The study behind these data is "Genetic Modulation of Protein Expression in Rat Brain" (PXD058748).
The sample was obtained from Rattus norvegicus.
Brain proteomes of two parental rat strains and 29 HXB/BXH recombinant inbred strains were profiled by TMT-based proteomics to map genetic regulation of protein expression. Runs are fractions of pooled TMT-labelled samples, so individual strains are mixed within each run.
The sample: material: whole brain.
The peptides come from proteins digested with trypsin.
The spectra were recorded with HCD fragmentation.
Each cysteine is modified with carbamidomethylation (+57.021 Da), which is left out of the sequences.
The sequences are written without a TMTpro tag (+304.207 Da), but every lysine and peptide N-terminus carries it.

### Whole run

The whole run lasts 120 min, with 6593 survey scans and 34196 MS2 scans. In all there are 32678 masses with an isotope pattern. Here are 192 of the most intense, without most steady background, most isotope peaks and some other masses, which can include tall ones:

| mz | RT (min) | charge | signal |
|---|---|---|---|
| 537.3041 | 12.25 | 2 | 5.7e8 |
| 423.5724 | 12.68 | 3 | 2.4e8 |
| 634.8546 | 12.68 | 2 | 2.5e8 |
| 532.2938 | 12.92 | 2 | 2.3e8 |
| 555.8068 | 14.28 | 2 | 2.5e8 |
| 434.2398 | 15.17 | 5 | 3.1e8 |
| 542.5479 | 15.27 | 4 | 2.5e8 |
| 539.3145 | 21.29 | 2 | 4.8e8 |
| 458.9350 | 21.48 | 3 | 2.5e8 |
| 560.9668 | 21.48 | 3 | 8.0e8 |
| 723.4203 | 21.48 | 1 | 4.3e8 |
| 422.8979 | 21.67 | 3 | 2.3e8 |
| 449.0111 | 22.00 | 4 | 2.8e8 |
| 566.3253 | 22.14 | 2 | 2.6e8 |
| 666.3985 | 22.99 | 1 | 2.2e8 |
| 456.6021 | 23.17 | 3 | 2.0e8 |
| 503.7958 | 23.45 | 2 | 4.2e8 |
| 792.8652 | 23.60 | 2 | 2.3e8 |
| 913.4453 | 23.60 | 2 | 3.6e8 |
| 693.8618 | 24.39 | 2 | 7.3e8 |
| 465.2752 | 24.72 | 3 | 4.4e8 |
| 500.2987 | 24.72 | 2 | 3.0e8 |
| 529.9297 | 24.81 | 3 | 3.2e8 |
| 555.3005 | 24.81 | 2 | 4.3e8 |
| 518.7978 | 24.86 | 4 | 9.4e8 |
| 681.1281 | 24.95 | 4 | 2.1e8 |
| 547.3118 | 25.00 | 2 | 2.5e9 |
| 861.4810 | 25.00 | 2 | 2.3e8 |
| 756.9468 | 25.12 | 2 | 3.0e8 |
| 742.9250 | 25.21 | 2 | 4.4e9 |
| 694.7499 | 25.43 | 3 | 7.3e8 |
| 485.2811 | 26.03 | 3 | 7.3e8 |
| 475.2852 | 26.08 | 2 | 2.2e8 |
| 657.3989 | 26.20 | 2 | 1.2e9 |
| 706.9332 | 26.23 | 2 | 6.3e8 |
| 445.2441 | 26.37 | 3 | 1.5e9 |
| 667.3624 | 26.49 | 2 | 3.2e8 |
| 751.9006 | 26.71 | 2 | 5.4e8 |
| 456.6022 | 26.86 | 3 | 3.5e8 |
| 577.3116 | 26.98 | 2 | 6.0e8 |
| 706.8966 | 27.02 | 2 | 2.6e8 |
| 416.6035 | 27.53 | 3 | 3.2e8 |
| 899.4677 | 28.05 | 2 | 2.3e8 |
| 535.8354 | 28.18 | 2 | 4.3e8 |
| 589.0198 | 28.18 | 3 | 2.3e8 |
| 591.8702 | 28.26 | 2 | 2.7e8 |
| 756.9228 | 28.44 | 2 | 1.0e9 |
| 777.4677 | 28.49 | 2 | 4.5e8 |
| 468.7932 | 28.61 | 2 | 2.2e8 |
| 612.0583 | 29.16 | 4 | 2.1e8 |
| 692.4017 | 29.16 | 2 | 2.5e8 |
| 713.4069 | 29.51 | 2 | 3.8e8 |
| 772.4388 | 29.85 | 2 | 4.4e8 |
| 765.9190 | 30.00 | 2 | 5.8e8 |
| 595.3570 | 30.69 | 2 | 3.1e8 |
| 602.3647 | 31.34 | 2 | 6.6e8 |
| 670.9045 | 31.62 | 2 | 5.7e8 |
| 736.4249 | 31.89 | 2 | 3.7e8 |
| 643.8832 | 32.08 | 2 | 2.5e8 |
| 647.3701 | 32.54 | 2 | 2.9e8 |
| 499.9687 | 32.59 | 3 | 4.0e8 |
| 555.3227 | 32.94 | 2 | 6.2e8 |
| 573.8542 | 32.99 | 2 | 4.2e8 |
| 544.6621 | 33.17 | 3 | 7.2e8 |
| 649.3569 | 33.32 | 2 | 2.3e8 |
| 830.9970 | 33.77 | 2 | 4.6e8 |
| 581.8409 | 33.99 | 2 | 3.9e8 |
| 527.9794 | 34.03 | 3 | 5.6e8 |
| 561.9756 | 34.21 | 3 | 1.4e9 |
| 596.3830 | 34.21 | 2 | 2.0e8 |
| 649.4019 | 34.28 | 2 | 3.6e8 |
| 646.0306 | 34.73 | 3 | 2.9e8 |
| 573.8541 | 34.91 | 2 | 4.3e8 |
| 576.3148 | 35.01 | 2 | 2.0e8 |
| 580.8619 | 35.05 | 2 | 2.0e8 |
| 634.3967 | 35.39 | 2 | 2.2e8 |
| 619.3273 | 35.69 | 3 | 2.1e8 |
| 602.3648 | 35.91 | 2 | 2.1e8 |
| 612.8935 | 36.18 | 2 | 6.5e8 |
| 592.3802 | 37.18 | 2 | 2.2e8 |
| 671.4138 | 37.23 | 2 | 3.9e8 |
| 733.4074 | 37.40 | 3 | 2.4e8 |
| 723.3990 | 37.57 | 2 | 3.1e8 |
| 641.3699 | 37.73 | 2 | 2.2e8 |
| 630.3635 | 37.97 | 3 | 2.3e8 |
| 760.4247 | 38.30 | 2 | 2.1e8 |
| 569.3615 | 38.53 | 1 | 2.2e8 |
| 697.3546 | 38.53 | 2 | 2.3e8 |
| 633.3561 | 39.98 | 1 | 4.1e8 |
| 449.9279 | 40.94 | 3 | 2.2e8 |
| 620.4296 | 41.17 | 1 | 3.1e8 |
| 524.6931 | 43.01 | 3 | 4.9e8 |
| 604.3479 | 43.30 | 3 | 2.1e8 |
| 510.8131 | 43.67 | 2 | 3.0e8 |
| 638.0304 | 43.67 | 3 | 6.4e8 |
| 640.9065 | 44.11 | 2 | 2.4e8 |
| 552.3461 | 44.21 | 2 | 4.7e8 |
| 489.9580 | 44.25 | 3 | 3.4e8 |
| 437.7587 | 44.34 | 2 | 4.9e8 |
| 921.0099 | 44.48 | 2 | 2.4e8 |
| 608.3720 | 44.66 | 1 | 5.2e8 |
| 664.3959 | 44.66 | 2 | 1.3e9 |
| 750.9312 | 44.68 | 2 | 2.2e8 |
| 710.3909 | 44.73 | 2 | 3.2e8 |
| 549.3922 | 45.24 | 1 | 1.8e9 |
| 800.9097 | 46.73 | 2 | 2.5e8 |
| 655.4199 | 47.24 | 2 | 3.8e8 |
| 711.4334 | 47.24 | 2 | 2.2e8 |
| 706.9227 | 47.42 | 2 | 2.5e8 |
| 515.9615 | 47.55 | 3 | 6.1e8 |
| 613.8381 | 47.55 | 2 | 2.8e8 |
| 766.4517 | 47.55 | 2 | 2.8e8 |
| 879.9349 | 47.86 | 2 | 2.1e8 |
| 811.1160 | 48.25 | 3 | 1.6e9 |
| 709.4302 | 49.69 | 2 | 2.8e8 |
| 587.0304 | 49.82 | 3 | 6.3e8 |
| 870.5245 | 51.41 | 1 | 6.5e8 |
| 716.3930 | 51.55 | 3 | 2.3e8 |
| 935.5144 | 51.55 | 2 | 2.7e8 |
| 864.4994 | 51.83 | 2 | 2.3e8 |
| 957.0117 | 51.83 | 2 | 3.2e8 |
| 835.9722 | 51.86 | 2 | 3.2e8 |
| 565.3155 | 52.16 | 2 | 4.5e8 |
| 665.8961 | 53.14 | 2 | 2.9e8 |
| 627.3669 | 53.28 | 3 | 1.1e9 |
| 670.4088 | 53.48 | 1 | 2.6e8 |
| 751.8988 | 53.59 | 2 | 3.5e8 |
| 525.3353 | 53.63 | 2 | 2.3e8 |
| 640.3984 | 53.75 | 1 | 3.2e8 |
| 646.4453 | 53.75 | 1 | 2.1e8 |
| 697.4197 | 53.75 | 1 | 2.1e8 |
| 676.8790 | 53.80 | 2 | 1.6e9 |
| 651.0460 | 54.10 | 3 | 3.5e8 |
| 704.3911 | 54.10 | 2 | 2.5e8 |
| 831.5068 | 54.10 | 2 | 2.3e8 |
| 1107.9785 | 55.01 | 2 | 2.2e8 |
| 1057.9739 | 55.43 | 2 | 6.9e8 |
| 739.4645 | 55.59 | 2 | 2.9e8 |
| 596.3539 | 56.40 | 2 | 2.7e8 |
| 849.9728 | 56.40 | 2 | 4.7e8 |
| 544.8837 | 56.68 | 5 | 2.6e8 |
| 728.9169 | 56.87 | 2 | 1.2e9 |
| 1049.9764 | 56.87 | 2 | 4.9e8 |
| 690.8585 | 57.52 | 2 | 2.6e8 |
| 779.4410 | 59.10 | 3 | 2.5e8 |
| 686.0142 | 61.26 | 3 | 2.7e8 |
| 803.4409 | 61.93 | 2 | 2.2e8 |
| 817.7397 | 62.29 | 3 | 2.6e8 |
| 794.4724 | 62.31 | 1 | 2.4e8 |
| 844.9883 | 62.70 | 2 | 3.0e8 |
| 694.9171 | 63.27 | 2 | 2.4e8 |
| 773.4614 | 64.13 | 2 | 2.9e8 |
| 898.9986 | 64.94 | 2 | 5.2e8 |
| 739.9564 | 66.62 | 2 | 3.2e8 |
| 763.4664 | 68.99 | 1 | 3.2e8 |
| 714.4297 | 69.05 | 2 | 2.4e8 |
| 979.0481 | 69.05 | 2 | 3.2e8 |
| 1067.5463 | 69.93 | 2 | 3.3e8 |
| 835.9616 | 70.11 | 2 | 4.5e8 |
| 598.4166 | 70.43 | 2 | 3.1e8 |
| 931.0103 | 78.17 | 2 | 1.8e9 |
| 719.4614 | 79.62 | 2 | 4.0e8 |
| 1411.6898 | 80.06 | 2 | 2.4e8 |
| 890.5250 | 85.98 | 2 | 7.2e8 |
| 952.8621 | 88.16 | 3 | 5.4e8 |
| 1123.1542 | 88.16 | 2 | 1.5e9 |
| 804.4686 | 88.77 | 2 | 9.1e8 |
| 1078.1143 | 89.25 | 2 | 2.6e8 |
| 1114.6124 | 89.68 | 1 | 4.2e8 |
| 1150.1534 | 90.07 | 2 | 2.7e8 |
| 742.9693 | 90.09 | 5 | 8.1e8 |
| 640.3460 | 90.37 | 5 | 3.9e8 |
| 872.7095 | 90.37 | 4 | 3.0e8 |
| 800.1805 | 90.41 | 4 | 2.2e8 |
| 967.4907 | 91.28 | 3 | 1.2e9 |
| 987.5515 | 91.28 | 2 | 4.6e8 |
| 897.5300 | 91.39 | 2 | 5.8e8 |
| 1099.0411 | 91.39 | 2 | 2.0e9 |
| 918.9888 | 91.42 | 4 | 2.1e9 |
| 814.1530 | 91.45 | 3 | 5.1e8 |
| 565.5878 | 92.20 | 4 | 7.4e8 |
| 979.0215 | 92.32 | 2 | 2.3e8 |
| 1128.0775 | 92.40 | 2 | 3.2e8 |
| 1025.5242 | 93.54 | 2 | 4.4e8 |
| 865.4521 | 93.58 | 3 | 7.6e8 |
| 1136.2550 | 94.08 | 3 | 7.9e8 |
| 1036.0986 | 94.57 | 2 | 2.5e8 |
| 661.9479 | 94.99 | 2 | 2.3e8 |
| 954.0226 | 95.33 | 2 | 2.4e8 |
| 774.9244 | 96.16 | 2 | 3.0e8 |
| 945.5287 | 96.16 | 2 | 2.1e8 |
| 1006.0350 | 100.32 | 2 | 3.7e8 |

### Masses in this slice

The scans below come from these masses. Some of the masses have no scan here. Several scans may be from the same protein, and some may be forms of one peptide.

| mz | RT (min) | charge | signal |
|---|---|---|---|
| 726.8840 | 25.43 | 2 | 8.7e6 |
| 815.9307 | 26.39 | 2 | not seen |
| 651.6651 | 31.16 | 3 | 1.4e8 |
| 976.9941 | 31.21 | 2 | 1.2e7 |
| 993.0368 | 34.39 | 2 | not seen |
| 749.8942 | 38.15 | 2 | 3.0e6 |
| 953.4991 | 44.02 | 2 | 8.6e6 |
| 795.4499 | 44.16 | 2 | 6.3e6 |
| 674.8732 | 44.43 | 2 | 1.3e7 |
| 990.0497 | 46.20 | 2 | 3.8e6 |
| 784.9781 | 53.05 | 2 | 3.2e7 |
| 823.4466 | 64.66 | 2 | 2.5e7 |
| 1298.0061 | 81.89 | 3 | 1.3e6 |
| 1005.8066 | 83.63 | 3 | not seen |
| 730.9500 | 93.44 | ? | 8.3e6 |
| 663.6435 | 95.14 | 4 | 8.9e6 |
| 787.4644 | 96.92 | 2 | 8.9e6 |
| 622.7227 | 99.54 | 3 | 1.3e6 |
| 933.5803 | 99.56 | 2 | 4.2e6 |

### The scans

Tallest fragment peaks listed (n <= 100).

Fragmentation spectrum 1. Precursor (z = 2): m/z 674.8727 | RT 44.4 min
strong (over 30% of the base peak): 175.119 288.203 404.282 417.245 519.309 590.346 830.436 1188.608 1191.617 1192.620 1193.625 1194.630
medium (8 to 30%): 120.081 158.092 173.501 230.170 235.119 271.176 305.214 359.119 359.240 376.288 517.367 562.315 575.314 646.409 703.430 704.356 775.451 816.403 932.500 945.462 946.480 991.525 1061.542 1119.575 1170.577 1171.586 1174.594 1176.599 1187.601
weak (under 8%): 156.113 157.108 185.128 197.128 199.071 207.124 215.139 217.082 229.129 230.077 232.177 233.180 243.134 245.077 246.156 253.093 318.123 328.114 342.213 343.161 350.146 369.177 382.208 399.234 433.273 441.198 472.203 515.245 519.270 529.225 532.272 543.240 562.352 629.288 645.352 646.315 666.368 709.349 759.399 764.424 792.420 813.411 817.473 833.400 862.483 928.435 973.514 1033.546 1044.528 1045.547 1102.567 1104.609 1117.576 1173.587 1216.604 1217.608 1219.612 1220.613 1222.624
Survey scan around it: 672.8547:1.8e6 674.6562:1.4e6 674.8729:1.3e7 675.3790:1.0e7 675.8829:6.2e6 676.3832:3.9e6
Putative peptide: VDALNDEIR
Confidence: 99%
Runners-up: none close
Source protein: Structural maintenance of chromosomes protein 3 (Smc3, P97690)
Fragment ions: y1-H2O (157.108), y1-NH3 (158.092), y1 (175.119), internal AL (185.128), internal EI-CO (215.139), internal DE-CO (217.082), internal ND (230.077), internal EI (243.134), internal DE (245.077), y2-NH3 (271.176), y2 (288.203), tag ion (305.214), internal LND (343.161), internal NDE (359.119), a1 (376.288), y3-H2O (399.234), b1 (404.282), y3 (417.245), internal LNDE (472.203), y4-NH3 (515.245), b2 (519.309), y4 (532.272), a3 (562.352), b3 (590.346), y5-NH3 (629.288), y5 (646.315), b4 (703.430), y6 (759.399), y7-NH3 (813.411), b5 (817.473), y7 (830.436), y8-NH3 (928.435), b6 (932.500), y8 (945.462), a7 (1033.546), b7 (1061.542)
Likely co-fragmented peptide: VLEESELAR, 2+, precursor 675.38. Ions: y2 (246.156), y3 (359.240), b2 (517.367), y5 (575.314), b3 (646.409), y6 (704.356), b4 (775.451), y7 (833.400), b5 (862.483), y8 (946.480), b6 (991.525), b7 (1104.609)

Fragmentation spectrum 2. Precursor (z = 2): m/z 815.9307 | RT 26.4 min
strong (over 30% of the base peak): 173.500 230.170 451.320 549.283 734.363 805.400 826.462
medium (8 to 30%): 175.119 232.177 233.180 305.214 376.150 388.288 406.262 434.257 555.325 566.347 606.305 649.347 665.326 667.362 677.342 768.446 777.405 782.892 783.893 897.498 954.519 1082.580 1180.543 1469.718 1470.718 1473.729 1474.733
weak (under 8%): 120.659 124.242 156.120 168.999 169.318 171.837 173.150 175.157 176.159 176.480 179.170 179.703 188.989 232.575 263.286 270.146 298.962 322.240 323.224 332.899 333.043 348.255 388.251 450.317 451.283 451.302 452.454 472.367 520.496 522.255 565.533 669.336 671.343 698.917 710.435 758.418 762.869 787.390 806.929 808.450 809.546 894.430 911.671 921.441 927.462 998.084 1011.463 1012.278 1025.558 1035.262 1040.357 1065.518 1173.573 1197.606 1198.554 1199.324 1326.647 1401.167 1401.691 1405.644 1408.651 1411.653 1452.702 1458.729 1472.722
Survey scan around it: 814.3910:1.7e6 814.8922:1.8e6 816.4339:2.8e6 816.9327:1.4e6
Putative peptide: EDGAGAPYDK
Confidence: 99%
Runners-up: none close
Source protein: a variant or close relative of Ras-related GTP-binding protein (Rragc, A0ABK0LH83)
Fragment ions: tag ion (305.214), internal PYD (376.150), a1 (406.262), b1 (434.257), y1 (451.320), b2 (549.283), y2 (566.347), b3 (606.305), a4 (649.347), b4 (677.342), b5 (734.363), a6 (777.405), b6-H2O (787.390), b6 (805.400), precursor-H2O²⁺ (806.929), y4-H2O (808.450), y4 (826.462), y5 (897.498), y6 (954.519), y7 (1025.558), b8 (1065.518), y8 (1082.580), b9 (1180.543), y9 (1197.606)

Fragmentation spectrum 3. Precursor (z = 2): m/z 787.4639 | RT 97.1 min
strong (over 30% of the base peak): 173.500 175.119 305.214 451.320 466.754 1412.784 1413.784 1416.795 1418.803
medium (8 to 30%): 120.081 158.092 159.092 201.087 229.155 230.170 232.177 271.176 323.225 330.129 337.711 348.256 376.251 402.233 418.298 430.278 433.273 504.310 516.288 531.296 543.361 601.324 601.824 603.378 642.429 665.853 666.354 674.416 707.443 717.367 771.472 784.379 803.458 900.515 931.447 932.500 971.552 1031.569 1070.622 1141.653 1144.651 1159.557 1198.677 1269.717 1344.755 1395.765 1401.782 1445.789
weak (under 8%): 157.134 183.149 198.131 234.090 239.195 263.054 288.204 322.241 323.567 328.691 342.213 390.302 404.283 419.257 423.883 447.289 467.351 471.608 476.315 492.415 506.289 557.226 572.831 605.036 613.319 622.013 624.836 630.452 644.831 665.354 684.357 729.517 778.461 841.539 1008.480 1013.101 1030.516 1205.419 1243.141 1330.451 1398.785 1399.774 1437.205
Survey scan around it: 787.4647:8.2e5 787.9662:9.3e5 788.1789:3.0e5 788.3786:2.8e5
Putative peptide: AGAVAEEVLAAIR
Confidence: 99%
Runners-up: none close
Source protein: ATP-dependent translocase ABCB1 (Abcb1, P43245)
Fragment ions: y1-NH3 (158.092), y1 (175.119), y2-NH3 (271.176), y2 (288.204), tag ion (305.214), internal AEE (330.129), y3-NH3 (342.213), a1 (348.256), b1 (376.251), y4 (430.278), b2 (433.273), a3 (476.315), b3 (504.310), y5 (543.361), b4 (603.378), y6 (642.429), b5 (674.416), y7 (771.472), precursor-H2O²⁺ (778.461), b6 (803.458), y8 (900.515), b7 (932.500), y9 (971.552), b8 (1031.569), y10 (1070.622), y11 (1141.653), b9 (1144.651), y12 (1198.677)

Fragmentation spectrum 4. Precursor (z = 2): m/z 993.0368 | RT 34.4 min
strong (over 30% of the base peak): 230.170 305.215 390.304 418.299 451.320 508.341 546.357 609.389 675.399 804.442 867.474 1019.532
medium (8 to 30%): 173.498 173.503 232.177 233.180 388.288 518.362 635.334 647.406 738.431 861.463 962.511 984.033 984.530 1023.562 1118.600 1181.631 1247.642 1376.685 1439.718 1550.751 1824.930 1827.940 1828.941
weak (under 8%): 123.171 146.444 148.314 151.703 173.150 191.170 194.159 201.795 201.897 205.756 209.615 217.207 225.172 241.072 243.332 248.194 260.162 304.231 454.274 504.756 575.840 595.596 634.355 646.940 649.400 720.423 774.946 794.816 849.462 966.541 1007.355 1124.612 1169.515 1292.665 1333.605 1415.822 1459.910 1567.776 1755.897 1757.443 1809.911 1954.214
Putative peptide: IQEEGTGVEETGK
Confidence: 99%
Runners-up: none close
Source protein: Alpha-2-macroglobulin (A2m, P06238)
Fragment ions: tag ion (305.215), a1 (390.304), b1 (418.299), y1 (451.320), y2 (508.341), a2 (518.362), b2 (546.357), y3 (609.389), a3 (647.406), b3 (675.399), y4-H2O (720.423), y4 (738.431), b4 (804.442), y5-H2O (849.462), b5 (861.463), y5 (867.474), b6 (962.511), y6 (966.541), precursor-H2O²⁺ (984.033), precursor-NH3²⁺ (984.530), b7 (1019.532), y7 (1023.562), b8 (1118.600), y8 (1124.612), y9 (1181.631), b9 (1247.642), y10-H2O (1292.665), b10 (1376.685), y11 (1439.718), y12-NH3 (1550.751), y12 (1567.776)

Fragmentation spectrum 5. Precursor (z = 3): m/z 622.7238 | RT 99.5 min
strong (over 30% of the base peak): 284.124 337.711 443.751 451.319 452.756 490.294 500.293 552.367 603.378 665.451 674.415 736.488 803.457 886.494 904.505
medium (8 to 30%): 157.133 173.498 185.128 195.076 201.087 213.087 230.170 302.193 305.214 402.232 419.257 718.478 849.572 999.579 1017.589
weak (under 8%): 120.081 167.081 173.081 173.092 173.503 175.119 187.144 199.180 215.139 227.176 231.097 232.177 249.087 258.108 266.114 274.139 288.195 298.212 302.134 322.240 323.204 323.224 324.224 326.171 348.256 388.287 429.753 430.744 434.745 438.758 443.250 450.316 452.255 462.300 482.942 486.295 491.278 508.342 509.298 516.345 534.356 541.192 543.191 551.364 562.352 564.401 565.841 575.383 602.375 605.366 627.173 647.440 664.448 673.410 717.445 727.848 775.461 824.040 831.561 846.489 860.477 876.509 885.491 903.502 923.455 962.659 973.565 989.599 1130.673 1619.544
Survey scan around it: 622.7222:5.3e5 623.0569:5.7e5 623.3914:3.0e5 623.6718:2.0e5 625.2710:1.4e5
Putative peptide: NAIAETIIALTK
Confidence: 99%
Runners-up: none close
Source protein: RCR-type E3 ubiquitin transferase (Mycbp2, A0A8I6A2N3)
Fragment ions: internal AI-CO (157.133), internal AE-CO (173.092), internal AI (185.128), internal TI-CO (187.144), internal II-CO (199.180), internal AE (201.087), internal ET-H2O (213.087), internal TI (215.139), internal II (227.176), internal ET (231.097), internal AET-H2O (284.124), internal IIA (298.212), internal AET (302.134), tag ion (305.214), y3-H2O²⁺ (324.224), b1 (419.257), y1 (451.319), a2 (462.300), b2 (490.294), y2-H2O (534.356), y2 (552.367), a3 (575.383), b3 (603.378), y3-H2O (647.440), y3 (665.451), b4 (674.415), y4-H2O (718.478), y4 (736.488), a5 (775.461), b5 (803.457), y5-H2O (831.561), y5 (849.572), a6 (876.509), b6-H2O (886.494), b6 (904.505), y6 (962.659), a7 (989.599), b7-H2O (999.579), b7 (1017.589), b8 (1130.673)

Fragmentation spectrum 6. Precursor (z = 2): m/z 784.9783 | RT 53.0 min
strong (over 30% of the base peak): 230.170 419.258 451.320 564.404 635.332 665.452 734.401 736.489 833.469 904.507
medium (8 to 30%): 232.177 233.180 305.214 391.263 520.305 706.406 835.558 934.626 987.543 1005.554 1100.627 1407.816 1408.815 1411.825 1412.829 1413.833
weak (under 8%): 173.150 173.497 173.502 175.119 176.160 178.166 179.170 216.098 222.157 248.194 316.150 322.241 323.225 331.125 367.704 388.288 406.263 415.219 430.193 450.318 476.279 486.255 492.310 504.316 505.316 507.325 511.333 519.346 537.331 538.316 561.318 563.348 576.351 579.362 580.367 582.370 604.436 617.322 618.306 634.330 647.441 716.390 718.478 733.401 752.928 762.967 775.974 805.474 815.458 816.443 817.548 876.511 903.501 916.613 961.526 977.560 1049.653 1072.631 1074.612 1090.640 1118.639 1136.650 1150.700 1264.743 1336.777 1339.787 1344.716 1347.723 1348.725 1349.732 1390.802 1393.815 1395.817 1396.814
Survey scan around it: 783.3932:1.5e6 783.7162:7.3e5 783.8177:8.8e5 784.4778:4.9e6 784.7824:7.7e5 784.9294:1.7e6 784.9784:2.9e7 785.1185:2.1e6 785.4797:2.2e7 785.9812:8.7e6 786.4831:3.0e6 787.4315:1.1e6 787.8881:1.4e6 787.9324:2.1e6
Putative peptide: NTDVVATLK
Confidence: 99%
Runners-up: none close
Source protein: Hepatoma-derived growth factor-related protein 2 (Hdgfl2, Q925G1)
Fragment ions: tag ion (305.214), internal TDV (316.150), a1 (391.263), internal TDVV (415.219), b1 (419.258), y1 (451.320), a2 (492.310), b2 (520.305), y2 (564.404), b3-H2O (617.322), b3-NH3 (618.306), b3 (635.332), y3-H2O (647.441), y3 (665.452), a4 (706.406), b4-H2O (716.390), y4-H2O (718.478), b4 (734.401), y4 (736.489), precursor-H2O²⁺ (775.974), a5 (805.474), b5-H2O (815.458), b5-NH3 (816.443), y5-H2O (817.548), b5 (833.469), y5 (835.558), a6 (876.511), b6 (904.507), y6-H2O (916.613), y6 (934.626), a7 (977.560), b7-H2O (987.543), b7 (1005.554), y7 (1049.653), a8 (1090.640), b8-H2O (1100.627), b8 (1118.639), y8 (1150.700)

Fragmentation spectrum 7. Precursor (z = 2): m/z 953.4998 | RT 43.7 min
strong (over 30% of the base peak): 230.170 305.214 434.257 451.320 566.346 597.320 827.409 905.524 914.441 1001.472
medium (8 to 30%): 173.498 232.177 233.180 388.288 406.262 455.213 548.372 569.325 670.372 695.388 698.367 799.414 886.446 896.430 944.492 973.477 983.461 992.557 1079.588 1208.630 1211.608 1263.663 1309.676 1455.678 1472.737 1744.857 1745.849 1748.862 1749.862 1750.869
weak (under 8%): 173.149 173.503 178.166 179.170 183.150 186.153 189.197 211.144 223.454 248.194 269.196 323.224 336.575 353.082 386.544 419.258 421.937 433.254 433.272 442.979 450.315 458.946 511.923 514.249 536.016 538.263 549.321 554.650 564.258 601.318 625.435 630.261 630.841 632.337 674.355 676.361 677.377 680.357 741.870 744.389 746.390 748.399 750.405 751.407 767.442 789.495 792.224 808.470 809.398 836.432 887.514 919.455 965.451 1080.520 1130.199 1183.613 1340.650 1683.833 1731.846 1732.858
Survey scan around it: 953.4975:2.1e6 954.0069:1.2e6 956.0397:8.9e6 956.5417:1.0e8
Putative peptide: EYTESSPLEDK
Confidence: 99%
Runners-up: none close
Source protein: Vacuolar protein sorting 13 homolog A (Vps13a, A0A8I5ZVN0)
Fragment ions: internal PL-CO (183.150), internal PL (211.144), tag ion (305.214), a1 (406.262), b1 (434.257), y1 (451.320), internal PLED (455.213), y2-NH3 (549.321), y2 (566.346), a2 (569.325), b2 (597.320), a3 (670.372), y3-H2O (677.377), b3-H2O (680.357), y3 (695.388), b3 (698.367), a4 (799.414), y4 (808.470), b4-H2O (809.398), b4 (827.409), a5 (886.446), y5-H2O (887.514), b5-H2O (896.430), y5 (905.524), b5 (914.441), precursor-H2O²⁺ (944.492), a6 (973.477), b6-H2O (983.461), y6 (992.557), b6 (1001.472), y7 (1079.588), b7-H2O (1080.520), a8 (1183.613), y8 (1208.630), b8 (1211.608), y9 (1309.676), b9 (1340.650), b10 (1455.678), y10 (1472.737)

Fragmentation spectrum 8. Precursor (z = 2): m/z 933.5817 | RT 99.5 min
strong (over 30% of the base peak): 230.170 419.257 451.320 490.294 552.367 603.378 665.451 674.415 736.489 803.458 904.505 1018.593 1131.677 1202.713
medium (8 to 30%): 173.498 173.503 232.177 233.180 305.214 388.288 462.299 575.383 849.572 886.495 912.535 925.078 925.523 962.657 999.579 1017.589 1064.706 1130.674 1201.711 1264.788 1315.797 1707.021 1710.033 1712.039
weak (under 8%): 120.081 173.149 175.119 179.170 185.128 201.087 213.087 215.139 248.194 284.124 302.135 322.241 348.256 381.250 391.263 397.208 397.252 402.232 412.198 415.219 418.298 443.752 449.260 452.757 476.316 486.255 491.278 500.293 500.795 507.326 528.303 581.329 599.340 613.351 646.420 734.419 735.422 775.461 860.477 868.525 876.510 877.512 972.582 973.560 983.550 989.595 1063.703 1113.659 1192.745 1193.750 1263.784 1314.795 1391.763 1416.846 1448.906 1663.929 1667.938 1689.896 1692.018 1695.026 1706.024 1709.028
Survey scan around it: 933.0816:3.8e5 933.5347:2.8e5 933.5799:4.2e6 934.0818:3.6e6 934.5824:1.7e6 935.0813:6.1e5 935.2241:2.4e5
Same neutral mass as scan 5, in a different charge state and at about the same time. Recurring here: scan 5's b7, b8, y1, y2, y3, y4, y5 and y6.
Putative peptide: NAIAETIIALTK
Confidence: 99%
Runners-up: none close
Source protein: RCR-type E3 ubiquitin transferase (Mycbp2, A0A8I6A2N3)
Fragment ions: internal AI (185.128), internal AE (201.087), internal TI (215.139), internal AET-H2O (284.124), internal AET (302.135), tag ion (305.214), a1 (391.263), internal IAET (415.219), b1 (419.257), y1 (451.320), a2 (462.299), b2 (490.294), y2 (552.367), a3 (575.383), b3 (603.378), a4 (646.420), y3 (665.451), b4 (674.415), y4 (736.489), a5 (775.461), b5 (803.458), y5 (849.572), a6 (876.510), b6-H2O (886.495), b6 (904.505), y6 (962.657), a7 (989.595), b7-H2O (999.579), b7 (1017.589), b7+i (1018.593), y7 (1063.703), b8 (1130.674), b8+i (1131.677), y8 (1192.745), b9 (1201.711), y9 (1263.784), b10 (1314.795)

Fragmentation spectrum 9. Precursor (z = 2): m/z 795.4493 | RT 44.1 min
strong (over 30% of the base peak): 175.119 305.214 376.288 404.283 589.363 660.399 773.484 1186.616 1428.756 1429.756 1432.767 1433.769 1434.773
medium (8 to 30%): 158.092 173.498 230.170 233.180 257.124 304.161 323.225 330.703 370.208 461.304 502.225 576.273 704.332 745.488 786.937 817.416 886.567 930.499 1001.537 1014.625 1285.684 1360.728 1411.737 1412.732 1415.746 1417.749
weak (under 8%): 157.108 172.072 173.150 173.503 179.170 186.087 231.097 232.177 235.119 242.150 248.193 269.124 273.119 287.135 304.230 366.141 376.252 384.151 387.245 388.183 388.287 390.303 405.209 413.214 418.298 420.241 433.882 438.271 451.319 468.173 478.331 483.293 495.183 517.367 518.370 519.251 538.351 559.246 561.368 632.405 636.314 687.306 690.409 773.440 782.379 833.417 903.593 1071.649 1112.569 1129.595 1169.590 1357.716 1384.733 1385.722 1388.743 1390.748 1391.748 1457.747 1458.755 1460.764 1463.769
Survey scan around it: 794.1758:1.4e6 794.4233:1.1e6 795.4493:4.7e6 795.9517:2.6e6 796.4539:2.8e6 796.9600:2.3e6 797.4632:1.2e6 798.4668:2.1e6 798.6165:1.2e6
Putative peptide: VGQALLQGNTER
Confidence: 99%
Runners-up: none close
Source protein: Protein tyrosine phosphatase SH-PTP2 (Q62987)
Fragment ions: y1-H2O (157.108), y1-NH3 (158.092), internal GN (172.072), y1 (175.119), internal GQ (186.087), internal TE (231.097), internal LQ (242.150), internal GQA (257.124), internal GNT (273.119), y2-NH3 (287.135), y2 (304.161), tag ion (305.214), internal GQAL (370.208), a1 (376.288), y3-NH3 (388.183), b1 (404.283), y3 (405.209), internal LQGN (413.214), b2 (461.304), y4-NH3 (502.225), y4 (519.251), y5-NH3 (559.246), a3 (561.368), y5 (576.273), b3 (589.363), a4 (632.405), b4 (660.399), y6-NH3 (687.306), y6 (704.332), a5 (745.488), b5 (773.484), precursor-NH3²⁺ (786.937), y7 (817.416), b6 (886.567), y8 (930.499), y9 (1001.537), b7 (1014.625), b8 (1071.649), y10-NH3 (1112.569), y10 (1129.595), y11-NH3 (1169.590), y11 (1186.616)

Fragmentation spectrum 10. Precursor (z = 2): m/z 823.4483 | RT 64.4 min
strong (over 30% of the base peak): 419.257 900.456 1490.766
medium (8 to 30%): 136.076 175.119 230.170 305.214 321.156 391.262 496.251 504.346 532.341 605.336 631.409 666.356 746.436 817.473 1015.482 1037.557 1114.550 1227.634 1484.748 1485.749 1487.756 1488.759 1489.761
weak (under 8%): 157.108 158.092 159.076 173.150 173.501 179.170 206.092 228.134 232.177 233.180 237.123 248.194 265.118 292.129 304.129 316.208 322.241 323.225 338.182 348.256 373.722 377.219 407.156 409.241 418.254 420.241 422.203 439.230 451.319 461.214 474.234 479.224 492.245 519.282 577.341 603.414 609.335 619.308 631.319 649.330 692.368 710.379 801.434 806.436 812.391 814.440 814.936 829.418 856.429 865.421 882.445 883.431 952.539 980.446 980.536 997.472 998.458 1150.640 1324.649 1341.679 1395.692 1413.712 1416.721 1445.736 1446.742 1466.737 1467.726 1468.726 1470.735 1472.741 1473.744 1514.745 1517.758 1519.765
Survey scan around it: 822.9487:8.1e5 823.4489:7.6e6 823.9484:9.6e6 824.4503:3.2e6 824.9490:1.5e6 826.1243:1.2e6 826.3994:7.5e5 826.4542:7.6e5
Putative peptide: GGLVDAHAHAHTR
Confidence: 50%
Runners-up: GLGVDAHAHAHTR (25%); other (25%)
Two adjacent residues could be the other way round.
Fragment ions for the first candidate: y1-H2O (157.108), y1-NH3 (158.092), y1 (175.119), tag ion (305.214), a2 (391.262), b2 (419.257), a3 (504.346), b3 (532.341), a4 (603.414), b4 (631.409), b5 (746.436), y7-NH3 (812.391), precursor-H2O²⁺ (814.440), precursor-NH3²⁺ (814.936), b6 (817.473), y7 (829.418), y8-H2O (882.445), y8-NH3 (883.431), y8 (900.456), y9-H2O (997.472), y9-NH3 (998.458), y9 (1015.482), y10 (1114.550), y11 (1227.634)

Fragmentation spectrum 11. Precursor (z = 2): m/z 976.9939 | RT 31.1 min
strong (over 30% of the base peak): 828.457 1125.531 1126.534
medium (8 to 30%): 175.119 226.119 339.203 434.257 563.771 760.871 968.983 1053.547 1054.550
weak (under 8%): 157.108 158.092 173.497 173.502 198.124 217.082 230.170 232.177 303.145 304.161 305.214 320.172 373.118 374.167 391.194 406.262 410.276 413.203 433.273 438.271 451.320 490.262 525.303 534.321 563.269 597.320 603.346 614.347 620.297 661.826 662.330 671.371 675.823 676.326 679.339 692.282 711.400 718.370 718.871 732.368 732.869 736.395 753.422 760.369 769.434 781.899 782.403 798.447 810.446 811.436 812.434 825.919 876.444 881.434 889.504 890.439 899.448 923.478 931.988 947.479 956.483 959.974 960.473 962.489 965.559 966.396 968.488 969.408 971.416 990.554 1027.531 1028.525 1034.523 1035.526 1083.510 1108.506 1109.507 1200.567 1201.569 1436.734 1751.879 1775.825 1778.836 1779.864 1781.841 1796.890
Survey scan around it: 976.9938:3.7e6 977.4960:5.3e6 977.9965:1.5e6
Putative peptide: EYRPCDPQLVSER
Confidence: 99%
Runners-up: none close
Source protein: Spectrin beta chain, non-erythrocytic 2 (Sptbn2, Q9QWN8)
Fragment ions: y1-H2O (157.108), y1-NH3 (158.092), y1 (175.119), internal PQ-CO (198.124), internal SE (217.082), internal PQ (226.119), y2 (304.161), tag ion (305.214), internal YR (320.172), internal PQL (339.203), internal PCD (373.118), y3-NH3 (374.167), y3 (391.194), a1 (406.262), b1 (434.257), internal PQLV (438.271), y4 (490.262), internal PQLVS (525.303), b6²⁺ (563.269), b6²⁺+i (563.771), b2 (597.320), y5 (603.346), b8²⁺ (675.823), b9²⁺ (732.368), b3-NH3 (736.395), b3 (753.422), y12²⁺ (760.369), b10²⁺ (781.899), y7-H2O (810.446), y7-NH3 (811.436), y7 (828.457), precursor-NH3²⁺ (968.488), b6-NH3 (1108.506), b6-NH3+i (1109.507), b6 (1125.531), b6+i (1126.534), y10 (1200.567)

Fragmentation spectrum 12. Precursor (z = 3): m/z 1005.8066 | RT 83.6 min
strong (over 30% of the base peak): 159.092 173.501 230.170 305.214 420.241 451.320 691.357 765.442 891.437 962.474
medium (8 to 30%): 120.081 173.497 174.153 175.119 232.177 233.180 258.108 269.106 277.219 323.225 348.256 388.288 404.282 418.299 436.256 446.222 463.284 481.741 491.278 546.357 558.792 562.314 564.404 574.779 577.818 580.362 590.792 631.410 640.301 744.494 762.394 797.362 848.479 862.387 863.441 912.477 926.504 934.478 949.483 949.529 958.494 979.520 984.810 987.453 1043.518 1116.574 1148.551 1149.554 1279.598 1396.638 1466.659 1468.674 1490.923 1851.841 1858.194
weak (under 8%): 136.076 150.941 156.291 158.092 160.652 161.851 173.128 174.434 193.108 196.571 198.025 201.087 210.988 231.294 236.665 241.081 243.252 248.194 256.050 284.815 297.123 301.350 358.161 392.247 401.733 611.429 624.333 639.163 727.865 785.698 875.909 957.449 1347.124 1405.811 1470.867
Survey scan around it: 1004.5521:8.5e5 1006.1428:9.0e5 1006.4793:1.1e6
Putative peptide: DAAEAEAWMGEQELHMM[+15.9949]GQEK
Confidence: 95%
Runners-up: none close
Source protein: Spectrin beta chain, non-erythrocytic 2 (Sptbn2, Q9QWN8)
Fragment ions: W immonium (159.092), tag ion (305.214), a1 (392.247), b1 (420.241), y1 (451.320), a2 (463.284), b2 (491.278), y7-CH4SO²⁺ (558.792), b3 (562.314), y2 (580.362), y7²⁺ (590.792), b4 (691.357), b5 (762.394), y4 (765.442), y5-CH4SO (848.479), a6 (863.441), b6 (891.437), y5 (912.477), a7 (934.478), b7 (962.474), y6-CH4SO (979.520), y6 (1043.518), y7-CH4SO (1116.574), b8 (1148.551), b8+i (1149.554), b9 (1279.598)

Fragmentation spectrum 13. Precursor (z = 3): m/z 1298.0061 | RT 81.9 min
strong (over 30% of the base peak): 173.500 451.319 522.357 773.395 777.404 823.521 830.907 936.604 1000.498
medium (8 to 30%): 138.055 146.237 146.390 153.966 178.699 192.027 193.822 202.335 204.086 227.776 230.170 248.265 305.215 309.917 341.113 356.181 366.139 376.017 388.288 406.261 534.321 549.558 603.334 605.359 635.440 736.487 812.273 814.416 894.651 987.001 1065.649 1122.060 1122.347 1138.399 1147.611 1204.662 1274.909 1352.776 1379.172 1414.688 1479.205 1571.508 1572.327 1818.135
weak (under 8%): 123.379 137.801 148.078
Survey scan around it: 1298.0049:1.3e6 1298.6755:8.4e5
Putative peptide: TGAAGDSLARPEDDLPEIENGQGSAAEISTIAK
Confidence: 90%
Runners-up: none close
Source protein: RCG59981 (Elfn2, A6HSL8)
Fragment ions: tag ion (305.215), b1 (406.261), y1 (451.319), y2 (522.357), b3 (534.321), b4 (605.359), y3 (635.440), y4 (736.487), b13²⁺ (773.395), b6 (777.404), y5 (823.521), b14²⁺ (830.907), y6 (936.604), b17²⁺ (1000.498), y7 (1065.649), b10 (1204.662)

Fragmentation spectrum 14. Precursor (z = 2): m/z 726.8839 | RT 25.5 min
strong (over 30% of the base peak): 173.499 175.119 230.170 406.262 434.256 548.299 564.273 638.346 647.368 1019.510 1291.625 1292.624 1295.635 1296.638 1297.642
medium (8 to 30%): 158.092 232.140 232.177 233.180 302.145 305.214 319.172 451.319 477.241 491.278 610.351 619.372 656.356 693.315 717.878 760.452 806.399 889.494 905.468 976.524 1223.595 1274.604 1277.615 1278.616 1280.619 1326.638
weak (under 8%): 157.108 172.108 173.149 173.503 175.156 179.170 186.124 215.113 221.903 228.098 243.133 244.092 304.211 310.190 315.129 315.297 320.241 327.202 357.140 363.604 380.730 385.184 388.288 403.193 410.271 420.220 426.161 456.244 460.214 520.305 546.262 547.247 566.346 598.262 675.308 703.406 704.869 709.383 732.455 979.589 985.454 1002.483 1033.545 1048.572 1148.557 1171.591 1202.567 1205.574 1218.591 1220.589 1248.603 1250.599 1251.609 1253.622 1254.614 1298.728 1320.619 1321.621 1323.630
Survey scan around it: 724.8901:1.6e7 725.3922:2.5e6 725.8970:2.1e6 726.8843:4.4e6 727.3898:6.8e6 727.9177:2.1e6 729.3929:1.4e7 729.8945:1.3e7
Putative peptide: ENVLESGTSGR
Confidence: 99%
Runners-up: none close
Source protein: Kirre like nephrin family adhesion molecule 3 (Kirrel3, A0A8I5ZQV3)
Fragment ions: y1-H2O (157.108), y1-NH3 (158.092), y1 (175.119), y2-NH3 (215.113), y2 (232.140), y3-NH3 (302.145), tag ion (305.214), y3 (319.172), internal NVL (327.202), y4-NH3 (403.193), a1 (406.262), y4 (420.220), b1 (434.256), internal NVLE (456.244), y5-NH3 (460.214), y5 (477.241), a2 (520.305), y6-H2O (546.262), y6-NH3 (547.247), b2 (548.299), y6 (564.273), a3 (619.372), b3 (647.368), y7-H2O (675.308), y7 (693.315), precursor-H2O²⁺ (717.878), a4 (732.455), b4 (760.452), y8 (806.399), b5 (889.494), y9 (905.468), b6 (976.524), y10-NH3 (1002.483), y10 (1019.510), b7 (1033.545)

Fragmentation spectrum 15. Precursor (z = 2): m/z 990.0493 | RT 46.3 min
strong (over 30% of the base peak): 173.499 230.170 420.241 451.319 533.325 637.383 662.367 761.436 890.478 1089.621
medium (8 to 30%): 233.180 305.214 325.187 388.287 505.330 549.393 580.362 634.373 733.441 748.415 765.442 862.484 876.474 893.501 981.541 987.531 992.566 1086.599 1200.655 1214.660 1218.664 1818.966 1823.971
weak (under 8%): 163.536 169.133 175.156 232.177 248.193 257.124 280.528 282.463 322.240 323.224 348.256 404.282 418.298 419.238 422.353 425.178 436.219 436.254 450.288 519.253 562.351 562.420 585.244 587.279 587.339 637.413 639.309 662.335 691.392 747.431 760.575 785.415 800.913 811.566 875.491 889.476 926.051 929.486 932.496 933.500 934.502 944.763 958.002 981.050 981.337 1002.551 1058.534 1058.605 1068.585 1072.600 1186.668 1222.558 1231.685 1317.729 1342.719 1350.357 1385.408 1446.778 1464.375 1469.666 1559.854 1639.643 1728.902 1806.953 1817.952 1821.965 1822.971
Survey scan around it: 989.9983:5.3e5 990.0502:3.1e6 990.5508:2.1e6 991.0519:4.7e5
Putative peptide: DIEVEPVQQGEK
Confidence: 99%
Runners-up: none close
Source protein: Rho-associated protein kinase 1 (Rock1, Q63644)
Fragment ions: internal QQ (257.124), tag ion (305.214), internal PVQ (325.187), b1 (420.241), y1 (451.319), a2 (505.330), b2 (533.325), y2-H2O (562.351), y2 (580.362), a3 (634.373), y3 (637.383), internal PVQQGE (639.309), b3 (662.367), a4 (733.441), y4-H2O (747.431), y4-NH3 (748.415), b4 (761.436), y4 (765.442), a5 (862.484), y5-H2O (875.491), y5-NH3 (876.474), b5 (890.478), y5 (893.501), precursor-H2O²⁺ (981.050), precursor-NH3²⁺ (981.541), b6 (987.531), y6 (992.566), a7 (1058.605), b7-H2O (1068.585), y7-NH3 (1072.600), b7 (1086.599), y7 (1089.621), a8 (1186.668), y8-H2O (1200.655), b8 (1214.660), y8 (1218.664), y9 (1317.729), b9 (1342.719), y10 (1446.778), y11 (1559.854)

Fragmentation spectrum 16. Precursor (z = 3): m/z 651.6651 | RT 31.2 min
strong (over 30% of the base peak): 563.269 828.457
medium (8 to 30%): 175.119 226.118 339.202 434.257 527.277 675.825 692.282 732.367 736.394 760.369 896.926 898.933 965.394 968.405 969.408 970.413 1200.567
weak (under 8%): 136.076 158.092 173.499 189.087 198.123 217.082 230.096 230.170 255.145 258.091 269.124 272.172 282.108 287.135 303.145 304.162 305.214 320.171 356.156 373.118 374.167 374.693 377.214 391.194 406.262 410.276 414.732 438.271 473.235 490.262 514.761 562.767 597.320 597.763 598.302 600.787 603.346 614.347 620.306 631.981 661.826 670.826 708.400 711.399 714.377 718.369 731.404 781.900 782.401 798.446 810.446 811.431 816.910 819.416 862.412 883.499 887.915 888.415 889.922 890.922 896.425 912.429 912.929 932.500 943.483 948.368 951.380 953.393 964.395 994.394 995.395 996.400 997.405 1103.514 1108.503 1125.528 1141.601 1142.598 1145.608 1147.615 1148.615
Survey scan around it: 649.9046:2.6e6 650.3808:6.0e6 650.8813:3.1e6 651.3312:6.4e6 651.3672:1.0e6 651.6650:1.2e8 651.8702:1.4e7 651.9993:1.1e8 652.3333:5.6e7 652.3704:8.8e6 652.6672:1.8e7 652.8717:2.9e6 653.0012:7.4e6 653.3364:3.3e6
Same neutral mass as scan 11, in a different charge state and at about the same time. Recurring here: scan 11's y1, y2, y3, y4, y5, y7, y10 and y12²⁺.
Putative peptide: EYRPCDPQLVSER
Confidence: 99%
Runners-up: none close
Source protein: Spectrin beta chain, non-erythrocytic 2 (Sptbn2, Q9QWN8)
Fragment ions: Y immonium (136.076), y1-NH3 (158.092), y1 (175.119), internal SE-CO (189.087), internal PQ-CO (198.123), internal SE (217.082), internal PQ (226.118), internal PC-CO (230.096), internal PC (258.091), y2-NH3 (287.135), y2 (304.162), tag ion (305.214), internal YR (320.171), internal PQL (339.202), internal PCD (373.118), y3-NH3 (374.167), b3²⁺ (377.214), y3 (391.194), a1 (406.262), y7²⁺ (414.732), b1 (434.257), internal PQLV (438.271), y4-NH3 (473.235), y4 (490.262), b6²⁺ (563.269), b2 (597.320), y10²⁺ (600.787), y5 (603.346), b8²⁺ (675.825), y6-NH3 (714.377), y6 (731.404), b9²⁺ (732.367), b3-NH3 (736.394), y12²⁺ (760.369), b10²⁺ (781.900), b10²⁺+i (782.401), y7-H2O (810.446), y7-NH3 (811.431), b11-NH3²⁺ (816.910), y7 (828.457), y8 (943.483), y9 (1103.514), b6-NH3 (1108.503), b6 (1125.528), y10 (1200.567)

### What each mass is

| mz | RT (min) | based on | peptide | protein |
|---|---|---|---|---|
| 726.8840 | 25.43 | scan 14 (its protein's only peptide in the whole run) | ENVLESGTSGR | Kirrel3 (rests on one peptide) |
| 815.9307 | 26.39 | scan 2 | EDGAGAPYDK | a variant or close relative of Rragc |
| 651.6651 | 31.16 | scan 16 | EYRPCDPQLVSER | Sptbn2 |
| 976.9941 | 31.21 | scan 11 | EYRPCDPQLVSER | Sptbn2 |
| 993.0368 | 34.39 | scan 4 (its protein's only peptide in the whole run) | IQEEGTGVEETGK | A2m (rests on one peptide) |
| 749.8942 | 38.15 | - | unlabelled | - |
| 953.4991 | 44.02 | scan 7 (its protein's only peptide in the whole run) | EYTESSPLEDK | Vps13a (rests on one peptide) |
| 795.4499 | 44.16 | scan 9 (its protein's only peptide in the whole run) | VGQALLQGNTER | Protein tyrosine phosphatase SH-PTP2 (Q62987) (rests on one peptide) |
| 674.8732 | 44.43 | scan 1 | VDALNDEIR | Smc3 |
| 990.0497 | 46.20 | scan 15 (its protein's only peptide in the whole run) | DIEVEPVQQGEK | Rock1 (rests on one peptide) |
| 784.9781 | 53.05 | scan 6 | NTDVVATLK | Hdgfl2 |
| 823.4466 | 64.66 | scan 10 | GGLVDAHAHAHTR (only a guess) | - |
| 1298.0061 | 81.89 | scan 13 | TGAAGDSLARPEDDLPEIENGQGSAAEISTIAK | Elfn2 |
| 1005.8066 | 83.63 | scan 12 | DAAEAEAWMGEQELHMM[+15.9949]GQEK | Sptbn2 |
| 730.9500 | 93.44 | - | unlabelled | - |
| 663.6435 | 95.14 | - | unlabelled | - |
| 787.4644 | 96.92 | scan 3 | AGAVAEEVLAAIR | Abcb1 |
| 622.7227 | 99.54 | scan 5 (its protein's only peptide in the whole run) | NAIAETIIALTK | Mycbp2 (rests on one peptide) |
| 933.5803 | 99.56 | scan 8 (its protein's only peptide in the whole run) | NAIAETIIALTK | Mycbp2 (rests on one peptide) |

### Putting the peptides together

- Scans 11, 12 and 16: 2 peptides of Spectrin beta chain, non-erythrocytic 2 (Sptbn2, Q9QWN8). These scans cover residues 603-615 and 1596-1616 of its 2388 residues.